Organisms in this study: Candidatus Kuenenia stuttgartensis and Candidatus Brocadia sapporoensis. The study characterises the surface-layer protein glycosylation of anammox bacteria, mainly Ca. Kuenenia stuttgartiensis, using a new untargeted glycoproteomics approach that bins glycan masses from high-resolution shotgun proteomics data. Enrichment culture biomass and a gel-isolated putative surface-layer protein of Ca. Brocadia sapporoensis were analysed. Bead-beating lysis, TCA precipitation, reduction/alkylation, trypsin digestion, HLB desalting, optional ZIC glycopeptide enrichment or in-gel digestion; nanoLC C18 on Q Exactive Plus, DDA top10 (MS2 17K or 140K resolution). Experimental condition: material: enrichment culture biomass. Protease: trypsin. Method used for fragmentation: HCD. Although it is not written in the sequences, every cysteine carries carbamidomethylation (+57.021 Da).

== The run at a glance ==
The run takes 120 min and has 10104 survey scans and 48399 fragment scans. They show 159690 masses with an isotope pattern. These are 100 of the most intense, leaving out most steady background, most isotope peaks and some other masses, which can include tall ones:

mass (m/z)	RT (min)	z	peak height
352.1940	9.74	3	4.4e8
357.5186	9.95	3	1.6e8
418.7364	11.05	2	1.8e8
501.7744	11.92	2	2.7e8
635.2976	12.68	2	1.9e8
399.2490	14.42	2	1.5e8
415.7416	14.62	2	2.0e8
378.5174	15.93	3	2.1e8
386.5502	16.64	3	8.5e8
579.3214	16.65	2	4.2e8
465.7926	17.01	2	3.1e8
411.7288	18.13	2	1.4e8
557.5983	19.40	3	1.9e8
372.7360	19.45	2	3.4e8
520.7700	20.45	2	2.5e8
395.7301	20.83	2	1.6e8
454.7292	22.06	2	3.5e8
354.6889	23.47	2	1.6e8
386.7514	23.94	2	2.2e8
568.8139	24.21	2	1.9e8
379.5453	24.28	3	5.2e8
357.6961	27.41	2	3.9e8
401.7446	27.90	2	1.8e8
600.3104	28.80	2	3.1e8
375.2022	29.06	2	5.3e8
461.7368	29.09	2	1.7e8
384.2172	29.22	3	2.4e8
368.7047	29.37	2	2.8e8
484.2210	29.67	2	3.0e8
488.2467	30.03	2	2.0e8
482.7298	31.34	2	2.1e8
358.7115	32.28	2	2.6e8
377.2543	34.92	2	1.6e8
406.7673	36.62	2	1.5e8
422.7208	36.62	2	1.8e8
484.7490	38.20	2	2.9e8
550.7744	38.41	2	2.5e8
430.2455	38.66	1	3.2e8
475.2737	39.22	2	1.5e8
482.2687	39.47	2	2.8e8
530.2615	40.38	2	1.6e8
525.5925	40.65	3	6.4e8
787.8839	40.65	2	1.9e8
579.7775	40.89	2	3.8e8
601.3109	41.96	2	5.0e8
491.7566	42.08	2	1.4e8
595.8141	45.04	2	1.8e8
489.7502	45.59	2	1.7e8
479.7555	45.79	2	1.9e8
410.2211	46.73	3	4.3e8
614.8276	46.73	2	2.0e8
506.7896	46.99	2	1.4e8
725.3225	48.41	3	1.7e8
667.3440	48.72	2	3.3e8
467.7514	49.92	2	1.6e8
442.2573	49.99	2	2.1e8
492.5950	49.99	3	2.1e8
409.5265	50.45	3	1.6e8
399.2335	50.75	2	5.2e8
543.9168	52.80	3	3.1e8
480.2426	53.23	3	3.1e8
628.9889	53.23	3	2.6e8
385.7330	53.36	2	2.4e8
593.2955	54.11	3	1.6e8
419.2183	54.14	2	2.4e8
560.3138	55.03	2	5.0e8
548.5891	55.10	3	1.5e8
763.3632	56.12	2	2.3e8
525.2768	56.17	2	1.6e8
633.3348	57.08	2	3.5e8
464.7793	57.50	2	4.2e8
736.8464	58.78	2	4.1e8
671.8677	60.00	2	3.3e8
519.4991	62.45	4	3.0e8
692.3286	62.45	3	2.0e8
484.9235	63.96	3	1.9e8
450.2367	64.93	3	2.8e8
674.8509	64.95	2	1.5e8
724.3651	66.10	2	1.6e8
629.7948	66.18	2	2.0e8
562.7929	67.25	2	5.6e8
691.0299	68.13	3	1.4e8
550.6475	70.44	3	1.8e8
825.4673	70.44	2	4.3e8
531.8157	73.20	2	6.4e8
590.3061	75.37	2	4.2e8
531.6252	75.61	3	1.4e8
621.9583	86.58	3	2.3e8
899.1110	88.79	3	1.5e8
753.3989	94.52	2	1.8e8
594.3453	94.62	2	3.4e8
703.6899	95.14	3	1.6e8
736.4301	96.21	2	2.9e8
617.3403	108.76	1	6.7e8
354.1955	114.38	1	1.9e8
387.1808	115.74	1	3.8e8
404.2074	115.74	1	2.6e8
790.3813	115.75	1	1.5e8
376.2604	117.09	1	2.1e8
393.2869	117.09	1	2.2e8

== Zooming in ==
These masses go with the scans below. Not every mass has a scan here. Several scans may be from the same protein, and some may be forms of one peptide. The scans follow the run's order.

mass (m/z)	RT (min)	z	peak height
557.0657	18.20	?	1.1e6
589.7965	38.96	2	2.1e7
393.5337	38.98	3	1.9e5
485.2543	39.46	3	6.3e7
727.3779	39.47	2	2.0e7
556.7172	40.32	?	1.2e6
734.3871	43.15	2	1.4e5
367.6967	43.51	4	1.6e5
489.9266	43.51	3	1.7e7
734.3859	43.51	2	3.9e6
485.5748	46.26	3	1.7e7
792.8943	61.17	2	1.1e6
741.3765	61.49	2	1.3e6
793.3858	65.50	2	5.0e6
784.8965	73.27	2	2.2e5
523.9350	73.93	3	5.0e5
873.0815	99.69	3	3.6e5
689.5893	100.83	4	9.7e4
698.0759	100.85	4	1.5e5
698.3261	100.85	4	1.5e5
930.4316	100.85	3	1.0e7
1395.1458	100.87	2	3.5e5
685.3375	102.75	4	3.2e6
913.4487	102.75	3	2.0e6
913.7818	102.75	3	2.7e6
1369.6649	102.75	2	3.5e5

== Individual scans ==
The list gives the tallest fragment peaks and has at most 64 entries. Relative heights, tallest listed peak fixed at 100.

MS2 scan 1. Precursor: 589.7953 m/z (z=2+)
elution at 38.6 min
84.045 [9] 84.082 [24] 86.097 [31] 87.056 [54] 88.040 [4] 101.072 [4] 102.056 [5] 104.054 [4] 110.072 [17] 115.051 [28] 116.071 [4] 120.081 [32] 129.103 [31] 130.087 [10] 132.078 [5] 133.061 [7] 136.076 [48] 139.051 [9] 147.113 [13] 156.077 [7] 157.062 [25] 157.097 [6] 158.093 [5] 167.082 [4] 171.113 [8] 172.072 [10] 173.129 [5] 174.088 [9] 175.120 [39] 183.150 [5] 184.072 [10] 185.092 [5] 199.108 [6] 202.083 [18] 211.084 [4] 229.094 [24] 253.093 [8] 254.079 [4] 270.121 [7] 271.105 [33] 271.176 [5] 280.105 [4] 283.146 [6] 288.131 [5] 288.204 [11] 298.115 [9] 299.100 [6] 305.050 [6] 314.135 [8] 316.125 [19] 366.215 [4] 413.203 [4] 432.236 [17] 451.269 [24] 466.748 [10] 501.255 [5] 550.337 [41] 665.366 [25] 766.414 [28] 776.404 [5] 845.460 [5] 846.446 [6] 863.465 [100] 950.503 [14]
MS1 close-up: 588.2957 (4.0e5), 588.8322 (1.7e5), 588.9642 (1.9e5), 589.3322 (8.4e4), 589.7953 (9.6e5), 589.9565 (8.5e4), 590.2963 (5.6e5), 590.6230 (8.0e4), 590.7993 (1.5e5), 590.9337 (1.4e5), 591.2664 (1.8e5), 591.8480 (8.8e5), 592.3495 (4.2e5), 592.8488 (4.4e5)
Assigned peaks: 175.120 -> y1, 288.204 -> y2, 451.269 -> y3, 550.337 -> y4, 665.366 -> y5, 766.414 -> y6, 863.465 -> y7, 432.236 -> y7++, 950.503 -> y8, 115.051 -> b2, 229.094 -> b3, 316.125 -> b4, 158.093 -> y1-NH3, 271.176 -> y2-NH3, 845.460 -> y7-H2O, 846.446 -> y7-NH3, 466.748 -> y8-H2O++, 211.084 -> b3-H2O, 298.115 -> b4-H2O, 299.100 -> b4-NH3, 87.056 -> a2, 288.131 -> a4, 157.097 -> int SP-CO, 167.082 -> int SP-H2O, 171.113 -> int PT-CO, 172.072 -> int GN, 174.088 -> int NS-CO, 184.072 -> int NS-H2O, 185.092 -> int SP, 199.108 -> int PT, 202.083 -> int NS, 314.135 -> int PTD, 413.203 -> int PTDV, 86.097 -> L/I immonium, 88.040 -> D immonium, 136.076 -> Y immonium
Assignment: GGNSPTDVYLR [99%]

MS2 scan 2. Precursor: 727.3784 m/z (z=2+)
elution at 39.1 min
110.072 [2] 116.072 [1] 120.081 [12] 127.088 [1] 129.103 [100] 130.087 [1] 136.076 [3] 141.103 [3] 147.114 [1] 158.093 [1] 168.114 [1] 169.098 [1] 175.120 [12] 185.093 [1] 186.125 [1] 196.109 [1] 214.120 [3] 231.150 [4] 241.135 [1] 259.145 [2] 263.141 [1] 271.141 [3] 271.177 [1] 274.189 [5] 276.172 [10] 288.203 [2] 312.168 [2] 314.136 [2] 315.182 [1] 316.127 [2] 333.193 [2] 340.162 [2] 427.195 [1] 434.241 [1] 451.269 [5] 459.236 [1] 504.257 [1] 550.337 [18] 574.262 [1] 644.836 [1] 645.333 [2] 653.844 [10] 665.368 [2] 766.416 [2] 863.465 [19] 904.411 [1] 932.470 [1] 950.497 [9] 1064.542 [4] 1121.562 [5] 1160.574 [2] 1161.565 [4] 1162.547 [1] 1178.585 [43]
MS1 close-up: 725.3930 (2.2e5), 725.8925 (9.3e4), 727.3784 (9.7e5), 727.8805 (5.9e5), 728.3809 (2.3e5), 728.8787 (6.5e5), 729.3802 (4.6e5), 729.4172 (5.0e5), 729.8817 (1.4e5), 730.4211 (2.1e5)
Against scan 1, this peptide measures about 275.17 Da heavier. The peaks in common include that scan's y1, y2, y3, y4, y5, y6, y7 and y8. Shifted by that mass: that scan's b3 to 504.257 (b5 here).
Assigned peaks: 175.120 -> y1, 288.203 -> y2, 451.269 -> y3, 550.337 -> y4, 665.368 -> y5, 766.416 -> y6, 863.465 -> y7, 950.497 -> y8, 1064.542 -> y9, 1121.562 -> y10, 1178.585 -> y11, 653.844 -> y12++, 276.172 -> b2, 333.193 -> b3, 504.257 -> b5, 158.093 -> y1-NH3, 271.177 -> y2-NH3, 434.241 -> y3-NH3, 1160.574 -> y11-H2O, 1161.565 -> y11-NH3, 644.836 -> y12-H2O++, 645.333 -> y12-NH3++, 259.145 -> b2-NH3, 315.182 -> b3-H2O, 574.262 -> b6-NH3, 185.093 -> int SP, 186.125 -> int KG, 263.141 -> int VY, 314.136 -> int PTD, 316.127 -> int GGNS, 120.081 -> F immonium, 136.076 -> Y immonium
Assignment: FKGGNSPTDVYLR [99%]

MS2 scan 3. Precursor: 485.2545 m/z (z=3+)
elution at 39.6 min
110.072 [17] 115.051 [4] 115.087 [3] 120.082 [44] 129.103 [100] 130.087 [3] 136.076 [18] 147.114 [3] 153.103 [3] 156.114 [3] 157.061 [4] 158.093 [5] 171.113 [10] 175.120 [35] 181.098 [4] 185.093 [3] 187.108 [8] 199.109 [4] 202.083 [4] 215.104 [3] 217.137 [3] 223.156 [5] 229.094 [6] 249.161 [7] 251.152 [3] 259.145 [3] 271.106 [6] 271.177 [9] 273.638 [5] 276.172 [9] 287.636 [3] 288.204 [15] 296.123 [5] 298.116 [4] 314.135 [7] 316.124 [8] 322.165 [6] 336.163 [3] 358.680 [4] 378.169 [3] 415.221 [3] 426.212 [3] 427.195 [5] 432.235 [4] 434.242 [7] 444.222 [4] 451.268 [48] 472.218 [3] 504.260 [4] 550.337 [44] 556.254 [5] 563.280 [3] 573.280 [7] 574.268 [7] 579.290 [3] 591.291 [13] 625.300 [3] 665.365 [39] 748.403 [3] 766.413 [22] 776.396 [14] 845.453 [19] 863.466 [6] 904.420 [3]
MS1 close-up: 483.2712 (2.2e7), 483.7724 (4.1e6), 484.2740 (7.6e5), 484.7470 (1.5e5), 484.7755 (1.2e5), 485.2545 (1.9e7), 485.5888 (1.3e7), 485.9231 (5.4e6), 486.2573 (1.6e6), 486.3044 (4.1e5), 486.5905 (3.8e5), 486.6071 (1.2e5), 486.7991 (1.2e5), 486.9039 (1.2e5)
The same neutral mass as scan 2, at another charge and at about the same time. The peaks in common include scan 2's b5, y1, y2, y3, y4, y5, y6 and y7.
Assigned peaks: 175.120 -> y1, 288.204 -> y2, 451.268 -> y3, 550.337 -> y4, 665.365 -> y5, 766.413 -> y6, 863.466 -> y7, 432.235 -> y7++, 276.172 -> b2, 504.260 -> b5, 591.291 -> b6, 904.420 -> b9, 158.093 -> y1-NH3, 271.177 -> y2-NH3, 434.242 -> y3-NH3, 748.403 -> y6-H2O, 845.453 -> y7-H2O, 259.145 -> b2-NH3, 573.280 -> b6-H2O, 574.268 -> b6-NH3, 287.636 -> b6-NH3++, 336.163 -> b7-NH3++, 115.051 -> int GG, 171.113 -> int PT-CO, 181.098 -> int PT-H2O, 185.093 -> int SP, 187.108 -> int DV-CO, 199.109 -> int PT, 202.083 -> int NS, 215.104 -> int DV, 229.094 -> int GGN, 296.123 -> int PTD-H2O, 314.135 -> int PTD, 316.124 -> int GGNS, 378.169 -> int DVY, 120.082 -> F immonium, 136.076 -> Y immonium
Assignment: FKGGNSPTDVYLR [95%]

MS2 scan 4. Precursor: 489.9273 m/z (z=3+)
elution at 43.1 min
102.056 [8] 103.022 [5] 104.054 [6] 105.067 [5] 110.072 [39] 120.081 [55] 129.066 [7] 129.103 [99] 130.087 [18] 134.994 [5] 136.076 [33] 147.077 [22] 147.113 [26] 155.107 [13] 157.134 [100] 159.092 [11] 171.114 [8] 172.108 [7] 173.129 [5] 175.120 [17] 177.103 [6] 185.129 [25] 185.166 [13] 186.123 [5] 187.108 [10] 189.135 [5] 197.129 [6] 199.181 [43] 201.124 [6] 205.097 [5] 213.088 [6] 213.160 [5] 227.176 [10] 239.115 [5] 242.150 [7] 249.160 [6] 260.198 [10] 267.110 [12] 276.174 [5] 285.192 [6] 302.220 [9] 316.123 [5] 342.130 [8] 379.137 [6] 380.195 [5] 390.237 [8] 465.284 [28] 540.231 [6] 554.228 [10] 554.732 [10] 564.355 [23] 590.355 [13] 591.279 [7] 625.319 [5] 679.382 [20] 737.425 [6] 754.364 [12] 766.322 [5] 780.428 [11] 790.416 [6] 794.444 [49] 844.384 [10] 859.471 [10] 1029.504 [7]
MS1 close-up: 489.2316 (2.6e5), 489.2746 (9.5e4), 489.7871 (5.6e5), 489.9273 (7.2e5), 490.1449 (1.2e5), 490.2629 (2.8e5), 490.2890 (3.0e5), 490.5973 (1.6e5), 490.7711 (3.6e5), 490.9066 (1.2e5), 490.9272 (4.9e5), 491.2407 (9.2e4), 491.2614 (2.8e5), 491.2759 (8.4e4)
Compared with scan 2, the neutral mass is about 14.02 Da heavier. Shared peaks include that scan's b2. Shifted by that mass: scan 2's y1 to 189.135, y2 to 302.220, y3 to 465.284, y4 to 564.355, y5 to 679.382.
Assigned peaks: 189.135 -> y1, 302.220 -> y2, 465.284 -> y3, 564.355 -> y4, 679.382 -> y5, 780.428 -> y6, 276.174 -> b2, 172.108 -> y1-NH3, 285.192 -> y2-NH3, 859.471 -> y7-H2O, 120.081 -> F immonium, 136.076 -> Y immonium
Assignment: FKGGNSPTDVYLR[Methyl] [90%]

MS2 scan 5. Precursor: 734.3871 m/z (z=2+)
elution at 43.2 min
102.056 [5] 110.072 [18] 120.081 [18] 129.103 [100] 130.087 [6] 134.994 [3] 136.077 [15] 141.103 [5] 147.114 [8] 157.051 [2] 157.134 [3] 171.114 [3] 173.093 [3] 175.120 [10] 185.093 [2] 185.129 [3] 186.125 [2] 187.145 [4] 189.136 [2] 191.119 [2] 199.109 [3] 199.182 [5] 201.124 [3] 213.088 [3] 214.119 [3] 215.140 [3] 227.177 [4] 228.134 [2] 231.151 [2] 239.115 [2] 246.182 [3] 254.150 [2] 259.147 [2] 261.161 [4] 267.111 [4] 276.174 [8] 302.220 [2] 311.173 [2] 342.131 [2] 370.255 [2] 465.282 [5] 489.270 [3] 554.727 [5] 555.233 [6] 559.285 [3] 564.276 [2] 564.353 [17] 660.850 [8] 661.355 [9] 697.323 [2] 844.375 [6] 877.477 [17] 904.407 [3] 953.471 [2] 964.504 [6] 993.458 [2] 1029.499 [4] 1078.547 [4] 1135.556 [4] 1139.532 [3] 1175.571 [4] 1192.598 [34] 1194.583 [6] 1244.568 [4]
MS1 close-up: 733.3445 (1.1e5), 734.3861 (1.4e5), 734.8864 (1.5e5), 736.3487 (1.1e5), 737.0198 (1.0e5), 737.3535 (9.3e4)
Same neutral mass as scan 4, at another charge and at about the same time. Recurring here: scan 4's b2, y1, y2, y3 and y4.
Assigned peaks: 189.136 -> y1, 302.220 -> y2, 465.282 -> y3, 564.353 -> y4, 877.477 -> y7, 964.504 -> y8, 1078.547 -> y9, 1135.556 -> y10, 1192.598 -> y11, 660.850 -> y12++, 276.174 -> b2, 904.407 -> b9, 661.355 -> y5-H2O, 559.285 -> y10-H2O++, 1175.571 -> y11-NH3, 259.147 -> b2-NH3, 120.081 -> F immonium, 136.077 -> Y immonium
Assignment: FKGGNSPTDVYLR[Methyl] [85%]; or another sequence or form [15%]

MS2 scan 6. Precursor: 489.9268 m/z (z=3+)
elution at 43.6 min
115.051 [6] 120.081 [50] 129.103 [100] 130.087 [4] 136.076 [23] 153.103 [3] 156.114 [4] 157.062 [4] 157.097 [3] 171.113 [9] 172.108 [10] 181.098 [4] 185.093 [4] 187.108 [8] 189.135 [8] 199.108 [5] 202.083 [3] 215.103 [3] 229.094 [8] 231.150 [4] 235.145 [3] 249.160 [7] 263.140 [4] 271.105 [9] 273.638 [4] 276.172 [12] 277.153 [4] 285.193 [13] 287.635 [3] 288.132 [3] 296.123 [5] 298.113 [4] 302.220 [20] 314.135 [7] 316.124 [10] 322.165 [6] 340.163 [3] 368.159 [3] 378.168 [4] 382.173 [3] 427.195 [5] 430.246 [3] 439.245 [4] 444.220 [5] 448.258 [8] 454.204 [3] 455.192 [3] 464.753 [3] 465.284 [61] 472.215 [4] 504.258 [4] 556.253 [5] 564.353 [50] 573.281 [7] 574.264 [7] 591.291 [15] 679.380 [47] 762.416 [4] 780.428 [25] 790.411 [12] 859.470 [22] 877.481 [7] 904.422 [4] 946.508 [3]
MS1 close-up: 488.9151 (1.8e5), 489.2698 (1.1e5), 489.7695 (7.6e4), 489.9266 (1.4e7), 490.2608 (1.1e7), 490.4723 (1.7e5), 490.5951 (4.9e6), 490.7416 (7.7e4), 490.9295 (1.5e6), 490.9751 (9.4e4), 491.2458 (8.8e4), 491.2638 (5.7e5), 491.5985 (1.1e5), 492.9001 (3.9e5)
The same neutral mass as scan 5, at another charge and at about the same time. The peaks in common include scan 5's b2, b9, y1, y2, y3, y4 and y7.
Assigned peaks: 189.135 -> y1, 302.220 -> y2, 465.284 -> y3, 564.353 -> y4, 679.380 -> y5, 780.428 -> y6, 877.481 -> y7, 439.245 -> y7++, 276.172 -> b2, 504.258 -> b5, 591.291 -> b6, 904.422 -> b9, 172.108 -> y1-NH3, 285.193 -> y2-NH3, 448.258 -> y3-NH3, 762.416 -> y6-H2O, 859.470 -> y7-H2O, 946.508 -> y8-H2O, 573.281 -> b6-H2O, 574.264 -> b6-NH3, 287.635 -> b6-NH3++, 115.051 -> int GG, 157.097 -> int SP-CO, 171.113 -> int PT-CO, 181.098 -> int PT-H2O, 185.093 -> int SP, 187.108 -> int DV-CO, 199.108 -> int PT, 202.083 -> int NS, 215.103 -> int DV, 229.094 -> int GGN, 235.145 -> int VY-CO, 263.140 -> int VY, 296.123 -> int PTD-H2O, 314.135 -> int PTD, 316.124 -> int GGNS, 378.168 -> int DVY, 120.081 -> F immonium, 136.076 -> Y immonium
Assignment: FKGGNSPTDVYLR[Methyl] [85%]; or another sequence or form [15%]

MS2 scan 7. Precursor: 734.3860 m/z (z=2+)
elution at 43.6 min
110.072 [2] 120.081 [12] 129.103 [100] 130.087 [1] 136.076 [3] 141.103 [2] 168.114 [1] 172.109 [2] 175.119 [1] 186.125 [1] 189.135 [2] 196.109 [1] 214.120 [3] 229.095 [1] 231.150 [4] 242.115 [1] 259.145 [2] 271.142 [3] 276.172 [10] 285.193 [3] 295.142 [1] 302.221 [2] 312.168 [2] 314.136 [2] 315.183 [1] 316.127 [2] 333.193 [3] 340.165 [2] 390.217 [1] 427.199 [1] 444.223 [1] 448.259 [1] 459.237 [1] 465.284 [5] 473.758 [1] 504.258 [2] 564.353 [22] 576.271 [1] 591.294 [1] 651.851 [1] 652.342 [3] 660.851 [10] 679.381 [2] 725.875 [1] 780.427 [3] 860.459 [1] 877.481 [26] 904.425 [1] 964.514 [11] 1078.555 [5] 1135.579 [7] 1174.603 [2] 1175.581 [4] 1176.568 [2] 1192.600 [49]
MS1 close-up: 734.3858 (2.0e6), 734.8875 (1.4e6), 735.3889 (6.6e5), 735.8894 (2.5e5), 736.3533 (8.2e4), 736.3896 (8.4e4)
The same neutral mass as scan 6, at another charge and at about the same time. The peaks in common include scan 6's b9, y1, y2, y3, y4, y5, y6 and y7.
Assigned peaks: 189.135 -> y1, 302.221 -> y2, 465.284 -> y3, 564.353 -> y4, 679.381 -> y5, 780.427 -> y6, 877.481 -> y7, 964.514 -> y8, 1078.555 -> y9, 1135.579 -> y10, 1192.600 -> y11, 660.851 -> y12++, 276.172 -> b2, 333.193 -> b3, 390.217 -> b4, 504.258 -> b5, 591.294 -> b6, 904.425 -> b9, 172.109 -> y1-NH3, 285.193 -> y2-NH3, 448.259 -> y3-NH3, 860.459 -> y7-NH3, 473.758 -> y8-H2O++, 1175.581 -> y11-NH3, 651.851 -> y12-H2O++, 652.342 -> y12-NH3++, 259.145 -> b2-NH3, 315.183 -> b3-H2O, 725.875 -> prec-NH3++, 186.125 -> int KG, 229.095 -> int GGN, 314.136 -> int PTD, 316.127 -> int GGNS, 576.271 -> int PTDVY, 120.081 -> F immonium, 136.076 -> Y immonium
Assignment: FKGGNSPTDVYLR[Methyl] [90%]

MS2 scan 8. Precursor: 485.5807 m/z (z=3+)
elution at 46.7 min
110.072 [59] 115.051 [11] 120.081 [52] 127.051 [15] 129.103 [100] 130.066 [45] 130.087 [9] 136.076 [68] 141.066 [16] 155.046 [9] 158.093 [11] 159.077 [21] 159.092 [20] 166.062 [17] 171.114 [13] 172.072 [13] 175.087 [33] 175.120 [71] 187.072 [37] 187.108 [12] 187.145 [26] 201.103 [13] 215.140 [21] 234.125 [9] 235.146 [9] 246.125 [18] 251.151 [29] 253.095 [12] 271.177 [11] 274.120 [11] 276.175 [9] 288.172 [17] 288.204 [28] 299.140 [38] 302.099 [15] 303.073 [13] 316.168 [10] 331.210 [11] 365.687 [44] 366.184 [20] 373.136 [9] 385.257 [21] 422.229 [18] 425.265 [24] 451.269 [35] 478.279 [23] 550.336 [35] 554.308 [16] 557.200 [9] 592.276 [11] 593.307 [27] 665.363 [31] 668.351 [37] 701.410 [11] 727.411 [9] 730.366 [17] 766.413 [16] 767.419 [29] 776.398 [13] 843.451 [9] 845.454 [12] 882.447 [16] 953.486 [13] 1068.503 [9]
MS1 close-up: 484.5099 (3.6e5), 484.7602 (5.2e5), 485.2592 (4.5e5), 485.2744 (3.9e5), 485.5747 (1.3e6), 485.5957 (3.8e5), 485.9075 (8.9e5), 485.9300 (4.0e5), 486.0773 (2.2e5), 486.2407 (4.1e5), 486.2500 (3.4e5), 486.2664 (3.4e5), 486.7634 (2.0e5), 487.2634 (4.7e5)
Relative to scan 2, this peptide measures about 0.98 Da heavier. Recurring here: scan 2's b2, y1, y2, y3, y4, y5 and y6.
Assigned peaks: 175.120 -> y1, 288.204 -> y2, 451.269 -> y3, 550.336 -> y4, 665.363 -> y5, 766.413 -> y6, 276.175 -> b2, 592.276 -> b6, 158.093 -> y1-NH3, 271.177 -> y2-NH3, 845.454 -> y7-H2O, 316.168 -> b3-NH3, 120.081 -> F immonium, 136.076 -> Y immonium
Assignment: FKGGN[Deamidated]SPTDVYLR [90%]

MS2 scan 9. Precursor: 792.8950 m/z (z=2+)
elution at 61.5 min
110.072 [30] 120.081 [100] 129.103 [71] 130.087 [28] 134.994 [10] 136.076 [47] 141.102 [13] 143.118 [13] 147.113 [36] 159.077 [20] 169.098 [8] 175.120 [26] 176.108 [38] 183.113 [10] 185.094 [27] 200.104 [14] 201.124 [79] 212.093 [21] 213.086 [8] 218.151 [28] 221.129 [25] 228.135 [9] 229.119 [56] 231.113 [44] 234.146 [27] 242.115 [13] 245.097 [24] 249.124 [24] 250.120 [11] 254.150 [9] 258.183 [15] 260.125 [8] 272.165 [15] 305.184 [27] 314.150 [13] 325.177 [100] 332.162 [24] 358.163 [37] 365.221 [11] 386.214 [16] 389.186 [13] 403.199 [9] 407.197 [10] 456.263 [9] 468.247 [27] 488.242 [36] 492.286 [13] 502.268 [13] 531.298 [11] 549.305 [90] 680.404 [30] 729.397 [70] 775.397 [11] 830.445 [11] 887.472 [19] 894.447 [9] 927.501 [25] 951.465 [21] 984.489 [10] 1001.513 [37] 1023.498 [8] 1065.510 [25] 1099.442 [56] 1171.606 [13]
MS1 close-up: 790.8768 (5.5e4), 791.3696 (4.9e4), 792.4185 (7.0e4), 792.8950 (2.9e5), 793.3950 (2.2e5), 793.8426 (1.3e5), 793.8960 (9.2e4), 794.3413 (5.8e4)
Assigned peaks: 147.113 -> y1, 218.151 -> y2, 365.221 -> y3, 549.305 -> y5, 894.447 -> y8, 951.465 -> y9, 1065.510 -> y10, 249.124 -> b2, 407.197 -> b4, 129.103 -> y1-H2O, 130.087 -> y1-NH3, 201.124 -> y2-NH3, 531.298 -> y5-H2O, 729.397 -> y7-CH4SO, 775.397 -> y7-H2O, 830.445 -> y8-CH4SO, 887.472 -> y9-CH4SO, 1001.513 -> y10-CH4SO, 231.113 -> b2-H2O, 332.162 -> b3-H2O, 389.186 -> b4-H2O, 502.268 -> b5-H2O, 221.129 -> a2, 242.115 -> int TTG-H2O, 254.150 -> int TGL-H2O, 260.125 -> int TTG, 272.165 -> int TGL, 403.199 -> int PSFA, 120.081 -> F immonium
Assignment: FTTGLNGTPM[Oxidation]PSFAK [99%]

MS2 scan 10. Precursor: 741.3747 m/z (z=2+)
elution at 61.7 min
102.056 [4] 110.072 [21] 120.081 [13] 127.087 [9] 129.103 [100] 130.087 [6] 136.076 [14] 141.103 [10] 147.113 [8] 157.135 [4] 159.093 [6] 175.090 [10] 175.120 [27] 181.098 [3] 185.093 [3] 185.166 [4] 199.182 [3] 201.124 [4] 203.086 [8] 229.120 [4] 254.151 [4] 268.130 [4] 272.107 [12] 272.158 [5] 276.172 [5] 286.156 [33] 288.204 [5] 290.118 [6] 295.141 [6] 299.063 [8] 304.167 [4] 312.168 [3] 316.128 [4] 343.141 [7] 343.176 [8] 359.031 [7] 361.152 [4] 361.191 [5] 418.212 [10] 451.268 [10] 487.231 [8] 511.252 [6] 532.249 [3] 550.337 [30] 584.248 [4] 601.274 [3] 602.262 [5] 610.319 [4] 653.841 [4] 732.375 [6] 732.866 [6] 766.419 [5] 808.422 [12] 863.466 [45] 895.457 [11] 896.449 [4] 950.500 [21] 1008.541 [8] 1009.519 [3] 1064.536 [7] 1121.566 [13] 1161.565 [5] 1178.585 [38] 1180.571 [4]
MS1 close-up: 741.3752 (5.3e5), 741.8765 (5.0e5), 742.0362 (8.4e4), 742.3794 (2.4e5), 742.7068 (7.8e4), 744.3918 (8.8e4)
Against scan 2, the neutral mass is about 27.99 Da heavier. Shared peaks include that scan's y4, y6, y7, y8, y9, y10, y11 and y12++. Shifted by that mass: scan 2's b2 to 304.167, b3 to 361.191, b5 to 532.249.
Assigned peaks: 175.120 -> y1, 288.204 -> y2, 451.268 -> y3, 550.337 -> y4, 766.419 -> y6, 863.466 -> y7, 950.500 -> y8, 1064.536 -> y9, 1121.566 -> y10, 1178.585 -> y11, 653.841 -> y12++, 304.167 -> b2, 361.191 -> b3, 418.212 -> b4, 532.249 -> b5, 1161.565 -> y11-NH3, 286.156 -> b2-H2O, 343.176 -> b3-H2O, 601.274 -> b6-H2O, 602.262 -> b6-NH3, 276.172 -> a2, 732.375 -> prec-H2O++, 732.866 -> prec-NH3++, 185.093 -> int SP, 316.128 -> int GGNS, 120.081 -> F immonium, 136.076 -> Y immonium
Assignment: [Formyl]-FKGGNSPTDVYLR [85%]; or another sequence or form [15%]

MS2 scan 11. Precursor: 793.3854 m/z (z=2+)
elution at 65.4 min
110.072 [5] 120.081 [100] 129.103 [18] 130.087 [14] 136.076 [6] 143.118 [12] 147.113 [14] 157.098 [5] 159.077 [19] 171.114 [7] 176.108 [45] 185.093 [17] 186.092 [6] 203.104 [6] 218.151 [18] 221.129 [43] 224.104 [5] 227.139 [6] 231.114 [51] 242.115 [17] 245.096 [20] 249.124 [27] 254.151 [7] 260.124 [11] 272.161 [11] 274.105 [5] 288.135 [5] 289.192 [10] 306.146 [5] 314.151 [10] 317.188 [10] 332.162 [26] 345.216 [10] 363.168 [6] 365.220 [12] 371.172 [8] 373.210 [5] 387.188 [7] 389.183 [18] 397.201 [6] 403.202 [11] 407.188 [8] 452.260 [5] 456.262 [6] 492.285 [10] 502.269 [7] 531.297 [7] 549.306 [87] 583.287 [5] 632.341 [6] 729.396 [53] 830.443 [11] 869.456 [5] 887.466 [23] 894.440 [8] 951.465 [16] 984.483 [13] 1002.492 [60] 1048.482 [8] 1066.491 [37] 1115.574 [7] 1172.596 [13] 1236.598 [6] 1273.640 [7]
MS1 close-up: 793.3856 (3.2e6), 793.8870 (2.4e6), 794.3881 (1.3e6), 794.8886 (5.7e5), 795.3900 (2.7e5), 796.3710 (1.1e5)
Against scan 9, this peptide measures about 0.98 Da heavier. The peaks in common include that scan's b2, y1, y2, y3, y5, y8 and y9. Moved by the same mass: scan 9's y10 to 1066.491.
Assigned peaks: 147.113 -> y1, 218.151 -> y2, 365.220 -> y3, 549.306 -> y5, 397.201 -> y7++, 894.440 -> y8, 951.465 -> y9, 1066.491 -> y10, 1236.598 -> y12, 249.124 -> b2, 129.103 -> y1-H2O, 130.087 -> y1-NH3, 531.297 -> y5-H2O, 632.341 -> y6-CH4SO, 729.396 -> y7-CH4SO, 830.443 -> y8-CH4SO, 887.466 -> y9-CH4SO, 1002.492 -> y10-CH4SO, 1048.482 -> y10-H2O, 1115.574 -> y11-CH4SO, 1172.596 -> y12-CH4SO, 1273.640 -> y13-CH4SO, 231.114 -> b2-H2O, 332.162 -> b3-H2O, 389.183 -> b4-H2O, 502.269 -> b5-H2O, 221.129 -> a2, 143.118 -> int GL-CO, 157.098 -> int PS-CO, 159.077 -> int TG, 171.114 -> int GL, 185.093 -> int PS, 203.104 -> int TT, 242.115 -> int TTG-H2O, 245.096 -> int PM[Oxidation], 254.151 -> int TGL-H2O, 260.124 -> int TTG, 272.161 -> int TGL, 274.105 -> int N[Deamidated]GT, 288.135 -> int SFA-H2O, 306.146 -> int SFA, 373.210 -> int TTGL, 387.188 -> int TGLN[Deamidated], 403.202 -> int PSFA, 120.081 -> F immonium
Assignment: FTTGLN[Deamidated]GTPM[Oxidation]PSFAK [95%]

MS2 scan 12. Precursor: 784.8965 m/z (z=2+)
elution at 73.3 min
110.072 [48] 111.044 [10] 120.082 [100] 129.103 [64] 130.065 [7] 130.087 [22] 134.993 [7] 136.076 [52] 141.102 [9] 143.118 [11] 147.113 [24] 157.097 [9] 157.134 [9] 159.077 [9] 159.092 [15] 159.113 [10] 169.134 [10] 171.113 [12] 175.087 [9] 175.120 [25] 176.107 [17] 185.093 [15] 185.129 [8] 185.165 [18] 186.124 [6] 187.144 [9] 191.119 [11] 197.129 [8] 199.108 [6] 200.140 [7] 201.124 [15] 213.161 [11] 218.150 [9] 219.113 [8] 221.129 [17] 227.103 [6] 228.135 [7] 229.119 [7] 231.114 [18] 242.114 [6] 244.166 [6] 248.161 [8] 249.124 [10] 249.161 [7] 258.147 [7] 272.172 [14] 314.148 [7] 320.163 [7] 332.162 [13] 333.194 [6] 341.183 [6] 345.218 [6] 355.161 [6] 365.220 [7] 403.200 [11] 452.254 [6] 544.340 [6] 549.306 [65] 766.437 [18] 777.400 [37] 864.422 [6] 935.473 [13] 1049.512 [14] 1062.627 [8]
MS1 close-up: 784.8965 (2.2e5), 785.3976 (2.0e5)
Against scan 9, the neutral mass is about 16.00 Da lighter. Shared peaks include that scan's b2, y1, y2, y3 and y5. Shifted by that mass: that scan's y9 to 935.473, y10 to 1049.512.
Assigned peaks: 147.113 -> y1, 218.150 -> y2, 365.220 -> y3, 452.254 -> y4, 549.306 -> y5, 777.400 -> y7, 935.473 -> y9, 1049.512 -> y10, 249.124 -> b2, 129.103 -> y1-H2O, 130.087 -> y1-NH3, 200.140 -> y2-H2O, 201.124 -> y2-NH3, 231.114 -> b2-H2O, 332.162 -> b3-H2O, 221.129 -> a2, 403.200 -> int PSFA, 120.082 -> F immonium
Assignment: FTTGLNGTPMPSFAK [99%]

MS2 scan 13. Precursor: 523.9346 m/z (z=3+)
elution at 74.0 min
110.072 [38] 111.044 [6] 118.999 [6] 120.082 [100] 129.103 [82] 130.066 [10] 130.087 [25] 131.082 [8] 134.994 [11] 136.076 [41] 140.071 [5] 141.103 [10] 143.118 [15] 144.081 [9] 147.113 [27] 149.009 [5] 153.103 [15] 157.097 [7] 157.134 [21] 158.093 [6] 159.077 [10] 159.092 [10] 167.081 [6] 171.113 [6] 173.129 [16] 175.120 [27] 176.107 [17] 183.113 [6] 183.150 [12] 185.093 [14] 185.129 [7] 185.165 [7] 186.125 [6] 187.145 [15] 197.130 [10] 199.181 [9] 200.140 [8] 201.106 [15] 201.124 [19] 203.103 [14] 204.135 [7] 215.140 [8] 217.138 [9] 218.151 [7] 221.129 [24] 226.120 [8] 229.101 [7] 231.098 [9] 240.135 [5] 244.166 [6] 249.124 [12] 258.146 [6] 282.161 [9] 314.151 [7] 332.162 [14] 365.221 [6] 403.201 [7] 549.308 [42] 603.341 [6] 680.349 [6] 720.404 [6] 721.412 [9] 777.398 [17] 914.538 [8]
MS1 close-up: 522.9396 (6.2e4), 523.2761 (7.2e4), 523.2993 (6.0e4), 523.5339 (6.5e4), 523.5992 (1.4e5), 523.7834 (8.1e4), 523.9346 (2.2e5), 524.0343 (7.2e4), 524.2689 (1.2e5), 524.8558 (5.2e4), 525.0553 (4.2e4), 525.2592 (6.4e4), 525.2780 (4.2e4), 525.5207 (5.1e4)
Assigned peaks: 147.113 -> y1, 218.151 -> y2, 365.221 -> y3, 183.113 -> y3++, 549.308 -> y5, 680.349 -> y6, 777.398 -> y7, 249.124 -> b2, 129.103 -> y1-H2O, 130.087 -> y1-NH3, 200.140 -> y2-H2O, 201.124 -> y2-NH3, 332.162 -> b3-H2O, 221.129 -> a2, 403.201 -> int PSFA, 120.082 -> F immonium
Assignment: FTTGLNGTPMPSFAK with an M+1 precursor [98%]

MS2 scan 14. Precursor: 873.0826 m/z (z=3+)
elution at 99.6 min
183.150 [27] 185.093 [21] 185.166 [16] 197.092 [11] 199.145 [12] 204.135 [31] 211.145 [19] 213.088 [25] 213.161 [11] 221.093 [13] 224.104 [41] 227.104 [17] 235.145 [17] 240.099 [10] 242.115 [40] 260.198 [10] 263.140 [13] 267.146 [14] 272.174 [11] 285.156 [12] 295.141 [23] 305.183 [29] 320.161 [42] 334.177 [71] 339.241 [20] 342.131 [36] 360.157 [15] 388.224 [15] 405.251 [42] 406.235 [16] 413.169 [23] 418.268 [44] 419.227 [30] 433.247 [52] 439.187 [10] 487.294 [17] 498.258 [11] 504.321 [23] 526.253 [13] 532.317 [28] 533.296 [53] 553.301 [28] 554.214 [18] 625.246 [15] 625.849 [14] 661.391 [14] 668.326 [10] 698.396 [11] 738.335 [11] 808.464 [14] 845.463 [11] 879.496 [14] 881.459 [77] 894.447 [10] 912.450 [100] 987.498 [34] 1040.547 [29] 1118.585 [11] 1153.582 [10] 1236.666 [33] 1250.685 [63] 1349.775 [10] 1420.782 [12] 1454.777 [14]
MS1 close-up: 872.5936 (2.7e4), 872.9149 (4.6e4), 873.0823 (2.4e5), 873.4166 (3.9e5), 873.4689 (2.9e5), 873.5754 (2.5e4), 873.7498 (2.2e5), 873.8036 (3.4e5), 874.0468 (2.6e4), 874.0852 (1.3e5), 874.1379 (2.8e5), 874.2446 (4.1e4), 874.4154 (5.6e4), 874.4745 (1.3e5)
Assigned peaks: 204.135 -> y2, 305.183 -> y3, 406.235 -> y4, 553.301 -> y5, 668.326 -> y6, 912.450 -> y8, 1040.547 -> y9, 1250.685 -> y11, 625.849 -> y11++, 1454.777 -> y13, 242.115 -> b3, 388.224 -> y4-H2O, 894.447 -> y8-H2O, 224.104 -> b3-H2O, 295.141 -> b4-H2O, 339.241 -> int PIK, 360.157 -> int PFD, 698.396 -> int PIKPFD
Assignment: GPSASEQEDDFGFPIKPFDFTTGK [90%]

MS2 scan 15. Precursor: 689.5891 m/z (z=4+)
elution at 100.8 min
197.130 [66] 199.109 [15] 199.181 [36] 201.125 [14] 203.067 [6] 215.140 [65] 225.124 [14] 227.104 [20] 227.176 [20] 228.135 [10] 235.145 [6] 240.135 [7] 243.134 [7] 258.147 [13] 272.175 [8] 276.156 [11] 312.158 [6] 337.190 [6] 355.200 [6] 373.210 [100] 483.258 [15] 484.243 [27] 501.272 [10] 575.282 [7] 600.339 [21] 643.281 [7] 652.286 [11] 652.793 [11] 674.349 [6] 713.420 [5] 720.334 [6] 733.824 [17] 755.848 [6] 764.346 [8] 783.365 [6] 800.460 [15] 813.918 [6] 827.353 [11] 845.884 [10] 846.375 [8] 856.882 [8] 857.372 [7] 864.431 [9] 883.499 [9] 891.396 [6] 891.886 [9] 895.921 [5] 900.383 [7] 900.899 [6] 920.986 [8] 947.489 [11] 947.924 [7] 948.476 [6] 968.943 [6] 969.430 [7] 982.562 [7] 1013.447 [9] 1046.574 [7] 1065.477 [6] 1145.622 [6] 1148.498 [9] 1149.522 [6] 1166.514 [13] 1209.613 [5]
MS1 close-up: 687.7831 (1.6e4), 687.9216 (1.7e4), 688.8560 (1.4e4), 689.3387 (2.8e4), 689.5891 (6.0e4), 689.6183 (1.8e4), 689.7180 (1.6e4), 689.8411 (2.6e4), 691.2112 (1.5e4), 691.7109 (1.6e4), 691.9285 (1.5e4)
Assigned peaks: 276.156 -> y2, 373.210 -> y3, 501.272 -> y4, 600.339 -> y5, 713.420 -> y6, 800.460 -> y7, 947.489 -> y8, 1046.574 -> y9, 1209.613 -> y10, 243.134 -> b2, 652.286 -> b15+++, 258.147 -> y2-H2O, 355.200 -> y3-H2O, 483.258 -> y4-H2O, 484.243 -> y4-NH3, 982.562 -> y9-CH4SO, 1145.622 -> y10-CH4SO, 225.124 -> b2-H2O, 312.158 -> b3-H2O, 827.353 -> b7-H2O, 1013.447 -> b8-H2O, 764.346 -> b12-H2O++, 845.884 -> b13-H2O++, 846.375 -> b13-NH3++, 895.921 -> b14-NH3++, 968.943 -> b15-H2O++, 969.430 -> b15-NH3++, 215.140 -> a2, 199.109 -> int PE-CO, 201.125 -> int LS, 203.067 -> int SD, 227.104 -> int PE, 228.135 -> int VQ
Assignment: ELSDDERWYLTHYVM[Oxidation]SLVQPEK with an M+1 precursor [90%]

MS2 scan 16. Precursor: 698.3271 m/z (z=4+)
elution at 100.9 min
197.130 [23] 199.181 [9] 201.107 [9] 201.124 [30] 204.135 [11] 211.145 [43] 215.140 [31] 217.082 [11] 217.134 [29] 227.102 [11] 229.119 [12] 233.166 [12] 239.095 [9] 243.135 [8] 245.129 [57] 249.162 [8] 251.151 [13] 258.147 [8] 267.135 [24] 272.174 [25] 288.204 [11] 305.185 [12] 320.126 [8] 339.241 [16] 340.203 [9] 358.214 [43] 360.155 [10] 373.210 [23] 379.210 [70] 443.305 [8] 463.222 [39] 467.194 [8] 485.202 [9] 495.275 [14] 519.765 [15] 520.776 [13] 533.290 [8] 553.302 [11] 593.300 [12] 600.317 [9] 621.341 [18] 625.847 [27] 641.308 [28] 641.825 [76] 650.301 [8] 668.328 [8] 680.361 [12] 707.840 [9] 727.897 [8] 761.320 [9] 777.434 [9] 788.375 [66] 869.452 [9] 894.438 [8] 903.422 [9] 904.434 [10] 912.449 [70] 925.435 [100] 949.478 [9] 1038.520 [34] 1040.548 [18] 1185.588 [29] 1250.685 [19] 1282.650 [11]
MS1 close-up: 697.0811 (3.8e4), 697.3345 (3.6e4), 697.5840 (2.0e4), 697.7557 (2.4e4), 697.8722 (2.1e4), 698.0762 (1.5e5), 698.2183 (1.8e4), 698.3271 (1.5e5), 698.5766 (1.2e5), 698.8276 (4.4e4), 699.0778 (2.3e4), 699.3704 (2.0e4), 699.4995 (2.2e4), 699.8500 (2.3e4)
Assigned peaks: 204.135 -> y2, 305.185 -> y3, 553.302 -> y5, 668.328 -> y6, 912.449 -> y8, 1040.548 -> y9, 520.776 -> y9++, 1250.685 -> y11, 625.847 -> y11++, 727.897 -> y13++, 485.202 -> b6, 894.438 -> y8-H2O, 467.194 -> b6-H2O
Assignment: GDGPSASEQEDDFGFPIKPFDFTTGK with an M+1 precursor [90%]

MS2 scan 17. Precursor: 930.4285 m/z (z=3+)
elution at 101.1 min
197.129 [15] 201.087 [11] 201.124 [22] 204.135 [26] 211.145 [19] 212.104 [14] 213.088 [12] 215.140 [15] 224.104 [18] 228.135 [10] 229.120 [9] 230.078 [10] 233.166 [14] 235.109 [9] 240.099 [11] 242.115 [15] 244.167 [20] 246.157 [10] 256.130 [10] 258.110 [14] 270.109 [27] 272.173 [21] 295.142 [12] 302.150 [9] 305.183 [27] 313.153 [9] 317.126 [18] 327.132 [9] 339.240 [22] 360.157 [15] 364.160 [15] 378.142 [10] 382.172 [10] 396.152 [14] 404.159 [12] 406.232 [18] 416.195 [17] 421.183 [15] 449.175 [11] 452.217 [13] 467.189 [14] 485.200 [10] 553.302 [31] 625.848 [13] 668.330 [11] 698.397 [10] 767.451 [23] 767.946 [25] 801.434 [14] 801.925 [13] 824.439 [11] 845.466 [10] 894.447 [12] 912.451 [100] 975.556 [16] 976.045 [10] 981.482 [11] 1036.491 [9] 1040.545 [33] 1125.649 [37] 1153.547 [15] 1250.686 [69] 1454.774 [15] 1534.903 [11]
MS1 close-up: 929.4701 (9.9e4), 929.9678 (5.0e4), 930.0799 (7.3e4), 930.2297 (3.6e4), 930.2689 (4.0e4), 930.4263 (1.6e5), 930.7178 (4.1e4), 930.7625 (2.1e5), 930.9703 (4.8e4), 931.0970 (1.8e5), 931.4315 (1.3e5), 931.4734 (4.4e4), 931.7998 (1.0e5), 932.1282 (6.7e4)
Against scan 14, this peptide measures about 172.04 Da heavier. The peaks in common include that scan's y4, y5, y6, y8, y9, y11, y11++ and y13.
Assigned peaks: 204.135 -> y2, 305.183 -> y3, 406.232 -> y4, 553.302 -> y5, 668.330 -> y6, 912.451 -> y8, 1040.545 -> y9, 1250.686 -> y11, 625.848 -> y11++, 1454.774 -> y13, 801.434 -> y14++, 230.078 -> b3, 327.132 -> b4, 485.200 -> b6, 894.447 -> y8-H2O, 1036.491 -> y18-NH3++, 396.152 -> b5-H2O, 467.189 -> b6-H2O, 224.104 -> int GPS-H2O, 242.115 -> int GPS, 256.130 -> int PSA, 270.109 -> int DGP, 302.150 -> int GFP, 313.153 -> int GPSA, 339.240 -> int PIK, 360.157 -> int PFD
Assignment: GDGPSASEQEDDFGFPIKPFDFTTGK [99%]

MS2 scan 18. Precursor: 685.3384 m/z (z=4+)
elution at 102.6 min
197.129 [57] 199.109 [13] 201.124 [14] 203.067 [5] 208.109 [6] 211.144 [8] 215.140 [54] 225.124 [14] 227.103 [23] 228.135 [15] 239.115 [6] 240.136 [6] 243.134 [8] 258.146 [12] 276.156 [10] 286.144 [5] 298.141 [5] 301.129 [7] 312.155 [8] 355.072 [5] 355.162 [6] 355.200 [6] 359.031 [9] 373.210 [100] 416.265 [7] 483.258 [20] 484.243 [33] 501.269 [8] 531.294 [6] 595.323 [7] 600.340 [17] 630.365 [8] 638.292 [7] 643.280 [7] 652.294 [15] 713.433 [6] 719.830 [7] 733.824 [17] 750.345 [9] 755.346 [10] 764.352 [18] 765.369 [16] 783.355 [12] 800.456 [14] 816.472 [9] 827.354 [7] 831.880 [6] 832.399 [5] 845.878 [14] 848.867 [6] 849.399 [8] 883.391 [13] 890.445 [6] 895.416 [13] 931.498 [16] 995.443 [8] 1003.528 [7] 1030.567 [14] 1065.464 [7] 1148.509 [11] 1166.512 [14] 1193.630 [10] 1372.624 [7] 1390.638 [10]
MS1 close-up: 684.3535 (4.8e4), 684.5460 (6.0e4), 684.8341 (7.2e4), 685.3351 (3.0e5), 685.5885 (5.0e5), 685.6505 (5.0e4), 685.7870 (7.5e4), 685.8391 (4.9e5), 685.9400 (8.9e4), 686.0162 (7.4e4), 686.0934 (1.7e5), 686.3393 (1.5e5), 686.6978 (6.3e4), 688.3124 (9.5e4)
Assigned peaks: 276.156 -> y2, 373.210 -> y3, 501.269 -> y4, 600.340 -> y5, 800.456 -> y7, 931.498 -> y8, 1030.567 -> y9, 1193.630 -> y10, 243.134 -> b2, 258.146 -> y2-H2O, 355.200 -> y3-H2O, 483.258 -> y4-H2O, 484.243 -> y4-NH3, 225.124 -> b2-H2O, 312.155 -> b3-H2O, 827.354 -> b7-H2O, 1390.638 -> b11-H2O, 764.352 -> b12-H2O++, 845.878 -> b13-H2O++, 895.416 -> b14-H2O++, 215.140 -> a2, 199.109 -> int PE-CO, 201.124 -> int LS, 203.067 -> int SD, 227.103 -> int PE, 228.135 -> int VQ, 239.115 -> int TH, 301.129 -> int HY, 355.162 -> int QPE
Assignment: ELSDDERWYLTHYVMSLVQPEK [99%]

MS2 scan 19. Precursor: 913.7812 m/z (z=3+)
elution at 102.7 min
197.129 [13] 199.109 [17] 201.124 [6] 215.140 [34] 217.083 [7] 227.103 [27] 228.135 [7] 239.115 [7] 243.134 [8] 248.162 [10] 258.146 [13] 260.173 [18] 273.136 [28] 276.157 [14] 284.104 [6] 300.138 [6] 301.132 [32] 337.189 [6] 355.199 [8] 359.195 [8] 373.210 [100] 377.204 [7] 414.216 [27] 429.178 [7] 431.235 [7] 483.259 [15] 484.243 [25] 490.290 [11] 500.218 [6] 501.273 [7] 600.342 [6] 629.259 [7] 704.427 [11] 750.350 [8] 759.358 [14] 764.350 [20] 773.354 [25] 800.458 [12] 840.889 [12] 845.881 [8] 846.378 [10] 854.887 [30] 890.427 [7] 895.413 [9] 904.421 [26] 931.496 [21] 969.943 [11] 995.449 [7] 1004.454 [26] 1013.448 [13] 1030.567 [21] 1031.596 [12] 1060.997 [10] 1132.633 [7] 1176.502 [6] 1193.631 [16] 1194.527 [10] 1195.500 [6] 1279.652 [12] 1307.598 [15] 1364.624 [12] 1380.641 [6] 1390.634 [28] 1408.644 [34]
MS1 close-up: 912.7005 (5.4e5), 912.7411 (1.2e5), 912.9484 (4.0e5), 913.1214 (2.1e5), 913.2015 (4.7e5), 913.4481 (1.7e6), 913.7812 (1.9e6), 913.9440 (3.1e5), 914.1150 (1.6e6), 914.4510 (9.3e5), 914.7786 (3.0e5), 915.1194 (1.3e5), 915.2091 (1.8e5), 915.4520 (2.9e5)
Assigned peaks: 276.157 -> y2, 373.210 -> y3, 501.273 -> y4, 600.342 -> y5, 800.458 -> y7, 931.496 -> y8, 1030.567 -> y9, 1193.631 -> y10, 243.134 -> b2, 1307.598 -> b10, 1408.644 -> b11, 773.354 -> b12++, 854.887 -> b13++, 904.421 -> b14++, 969.943 -> b15++, 258.146 -> y2-H2O, 355.199 -> y3-H2O, 483.259 -> y4-H2O, 484.243 -> y4-NH3, 1176.502 -> b9-H2O, 1390.634 -> b11-H2O, 764.350 -> b12-H2O++, 845.881 -> b13-H2O++, 846.378 -> b13-NH3++, 895.413 -> b14-H2O++, 1004.454 -> b16-H2O++, 1060.997 -> b17-H2O++, 215.140 -> a2, 1380.641 -> a11, 199.109 -> int PE-CO, 201.124 -> int LS, 227.103 -> int PE, 228.135 -> int VQ, 239.115 -> int TH, 273.136 -> int HY-CO, 301.132 -> int HY, 431.235 -> int VMSL
Assignment: ELSDDERWYLTHYVMSLVQPEK with an M+1 precursor [99%]

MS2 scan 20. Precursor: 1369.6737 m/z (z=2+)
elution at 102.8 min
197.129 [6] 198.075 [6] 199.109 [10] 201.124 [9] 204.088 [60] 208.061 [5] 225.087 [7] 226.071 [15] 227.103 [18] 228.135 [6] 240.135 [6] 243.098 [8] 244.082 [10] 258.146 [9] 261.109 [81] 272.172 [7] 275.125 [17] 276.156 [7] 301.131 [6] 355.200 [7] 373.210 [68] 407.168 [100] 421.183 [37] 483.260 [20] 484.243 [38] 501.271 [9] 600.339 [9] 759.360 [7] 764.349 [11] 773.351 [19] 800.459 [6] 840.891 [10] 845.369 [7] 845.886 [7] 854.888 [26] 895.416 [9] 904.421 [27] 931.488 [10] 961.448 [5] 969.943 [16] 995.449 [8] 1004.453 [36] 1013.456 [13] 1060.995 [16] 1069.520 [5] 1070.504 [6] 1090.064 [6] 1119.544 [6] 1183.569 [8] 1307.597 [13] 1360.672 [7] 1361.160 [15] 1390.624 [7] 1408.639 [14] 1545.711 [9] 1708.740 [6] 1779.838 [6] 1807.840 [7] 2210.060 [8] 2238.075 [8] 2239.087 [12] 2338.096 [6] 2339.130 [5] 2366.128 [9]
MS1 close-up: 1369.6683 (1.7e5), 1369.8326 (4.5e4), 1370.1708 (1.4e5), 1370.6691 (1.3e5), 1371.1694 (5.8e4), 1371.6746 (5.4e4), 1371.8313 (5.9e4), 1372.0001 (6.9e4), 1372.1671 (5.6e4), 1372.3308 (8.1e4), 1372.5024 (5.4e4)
The same neutral mass as scan 18, in a different charge state and at about the same time. The peaks in common include that scan's y2, y3, y4, y5, y7 and y8.
Assigned peaks: 276.156 -> y2, 373.210 -> y3, 501.271 -> y4, 600.339 -> y5, 800.459 -> y7, 931.488 -> y8, 1090.064 -> y17++, 845.369 -> b7, 1307.597 -> b10, 1408.639 -> b11, 1545.711 -> b12, 773.351 -> b12++, 854.888 -> b13++, 1807.840 -> b14, 904.421 -> b14++, 969.943 -> b15++, 1013.456 -> b16++, 2238.075 -> b18, 1119.544 -> b18++, 2366.128 -> b19, 1183.569 -> b19++, 258.146 -> y2-H2O, 355.200 -> y3-H2O, 483.260 -> y4-H2O, 484.243 -> y4-NH3, 1390.624 -> b11-H2O, 764.349 -> b12-H2O++, 845.886 -> b13-H2O++, 895.416 -> b14-H2O++, 1004.453 -> b16-H2O++, 1060.995 -> b17-H2O++, 1779.838 -> a14, 2210.060 -> a18, 1360.672 -> prec-H2O++, 1361.160 -> prec-NH3++, 199.109 -> int PE-CO, 201.124 -> int LS, 227.103 -> int PE, 228.135 -> int VQ, 301.131 -> int HY, 2239.087 -> b18 iso1
Assignment: ELSDDERWYLTHYVMSLVQPEK [99%]

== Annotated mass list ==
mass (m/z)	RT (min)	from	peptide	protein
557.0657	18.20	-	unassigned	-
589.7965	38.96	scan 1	GGNSPTDVYLR	C-type diheme-containing protein (Q1PVE1)
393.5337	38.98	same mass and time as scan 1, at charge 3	GGNSPTDVYLR	C-type diheme-containing protein (Q1PVE1)
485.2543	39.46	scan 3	FKGGNSPTDVYLR	C-type diheme-containing protein (Q1PVE1)
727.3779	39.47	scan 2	FKGGNSPTDVYLR	C-type diheme-containing protein (Q1PVE1)
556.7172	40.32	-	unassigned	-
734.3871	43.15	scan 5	FKGGNSPTDVYLR[Methyl]	C-type diheme-containing protein (Q1PVE1)
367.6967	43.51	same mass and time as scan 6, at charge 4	FKGGNSPTDVYLR[Methyl]	C-type diheme-containing protein (Q1PVE1)
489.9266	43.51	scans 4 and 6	FKGGNSPTDVYLR[Methyl]	C-type diheme-containing protein (Q1PVE1)
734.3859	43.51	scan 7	FKGGNSPTDVYLR[Methyl]	C-type diheme-containing protein (Q1PVE1)
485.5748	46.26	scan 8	FKGGN[Deamidated]SPTDVYLR	C-type diheme-containing protein (Q1PVE1)
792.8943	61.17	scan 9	FTTGLNGTPM[Oxidation]PSFAK	C-type diheme-containing protein (Q1PVE1)
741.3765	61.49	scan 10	[Formyl]-FKGGNSPTDVYLR	C-type diheme-containing protein (Q1PVE1)
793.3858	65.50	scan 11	FTTGLN[Deamidated]GTPM[Oxidation]PSFAK	C-type diheme-containing protein (Q1PVE1)
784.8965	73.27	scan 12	FTTGLNGTPMPSFAK	C-type diheme-containing protein (Q1PVE1)
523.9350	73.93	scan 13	FTTGLNGTPMPSFAK with an M+1 precursor	C-type diheme-containing protein (Q1PVE1)
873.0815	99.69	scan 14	GPSASEQEDDFGFPIKPFDFTTGK	C-type diheme-containing protein (Q1PVE1)
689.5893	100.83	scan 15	ELSDDERWYLTHYVM[Oxidation]SLVQPEK with an M+1 precursor	C-type diheme-containing protein (Q1PVE1)
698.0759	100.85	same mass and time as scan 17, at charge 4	GDGPSASEQEDDFGFPIKPFDFTTGK	C-type diheme-containing protein (Q1PVE1)
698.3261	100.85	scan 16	GDGPSASEQEDDFGFPIKPFDFTTGK with an M+1 precursor	C-type diheme-containing protein (Q1PVE1)
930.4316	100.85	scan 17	GDGPSASEQEDDFGFPIKPFDFTTGK	C-type diheme-containing protein (Q1PVE1)
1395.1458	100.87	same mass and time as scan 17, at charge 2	GDGPSASEQEDDFGFPIKPFDFTTGK	C-type diheme-containing protein (Q1PVE1)
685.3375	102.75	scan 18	ELSDDERWYLTHYVMSLVQPEK	C-type diheme-containing protein (Q1PVE1)
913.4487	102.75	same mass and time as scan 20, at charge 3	ELSDDERWYLTHYVMSLVQPEK	C-type diheme-containing protein (Q1PVE1)
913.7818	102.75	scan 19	ELSDDERWYLTHYVMSLVQPEK with an M+1 precursor	C-type diheme-containing protein (Q1PVE1)
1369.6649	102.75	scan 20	ELSDDERWYLTHYVMSLVQPEK	C-type diheme-containing protein (Q1PVE1)

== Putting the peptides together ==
- Scans 1, 2, 3, 4, 5, 6, 7, 8, 9, 10, 11, 12, 13, 14, 15, 16, 17, 18, 19 and 20: 6 peptides of C-type diheme-containing protein (KsCSTR_49500, Q1PVE1, Kuenenia stuttgartiensis). These scans cover residues 182-257 of its 260 residues.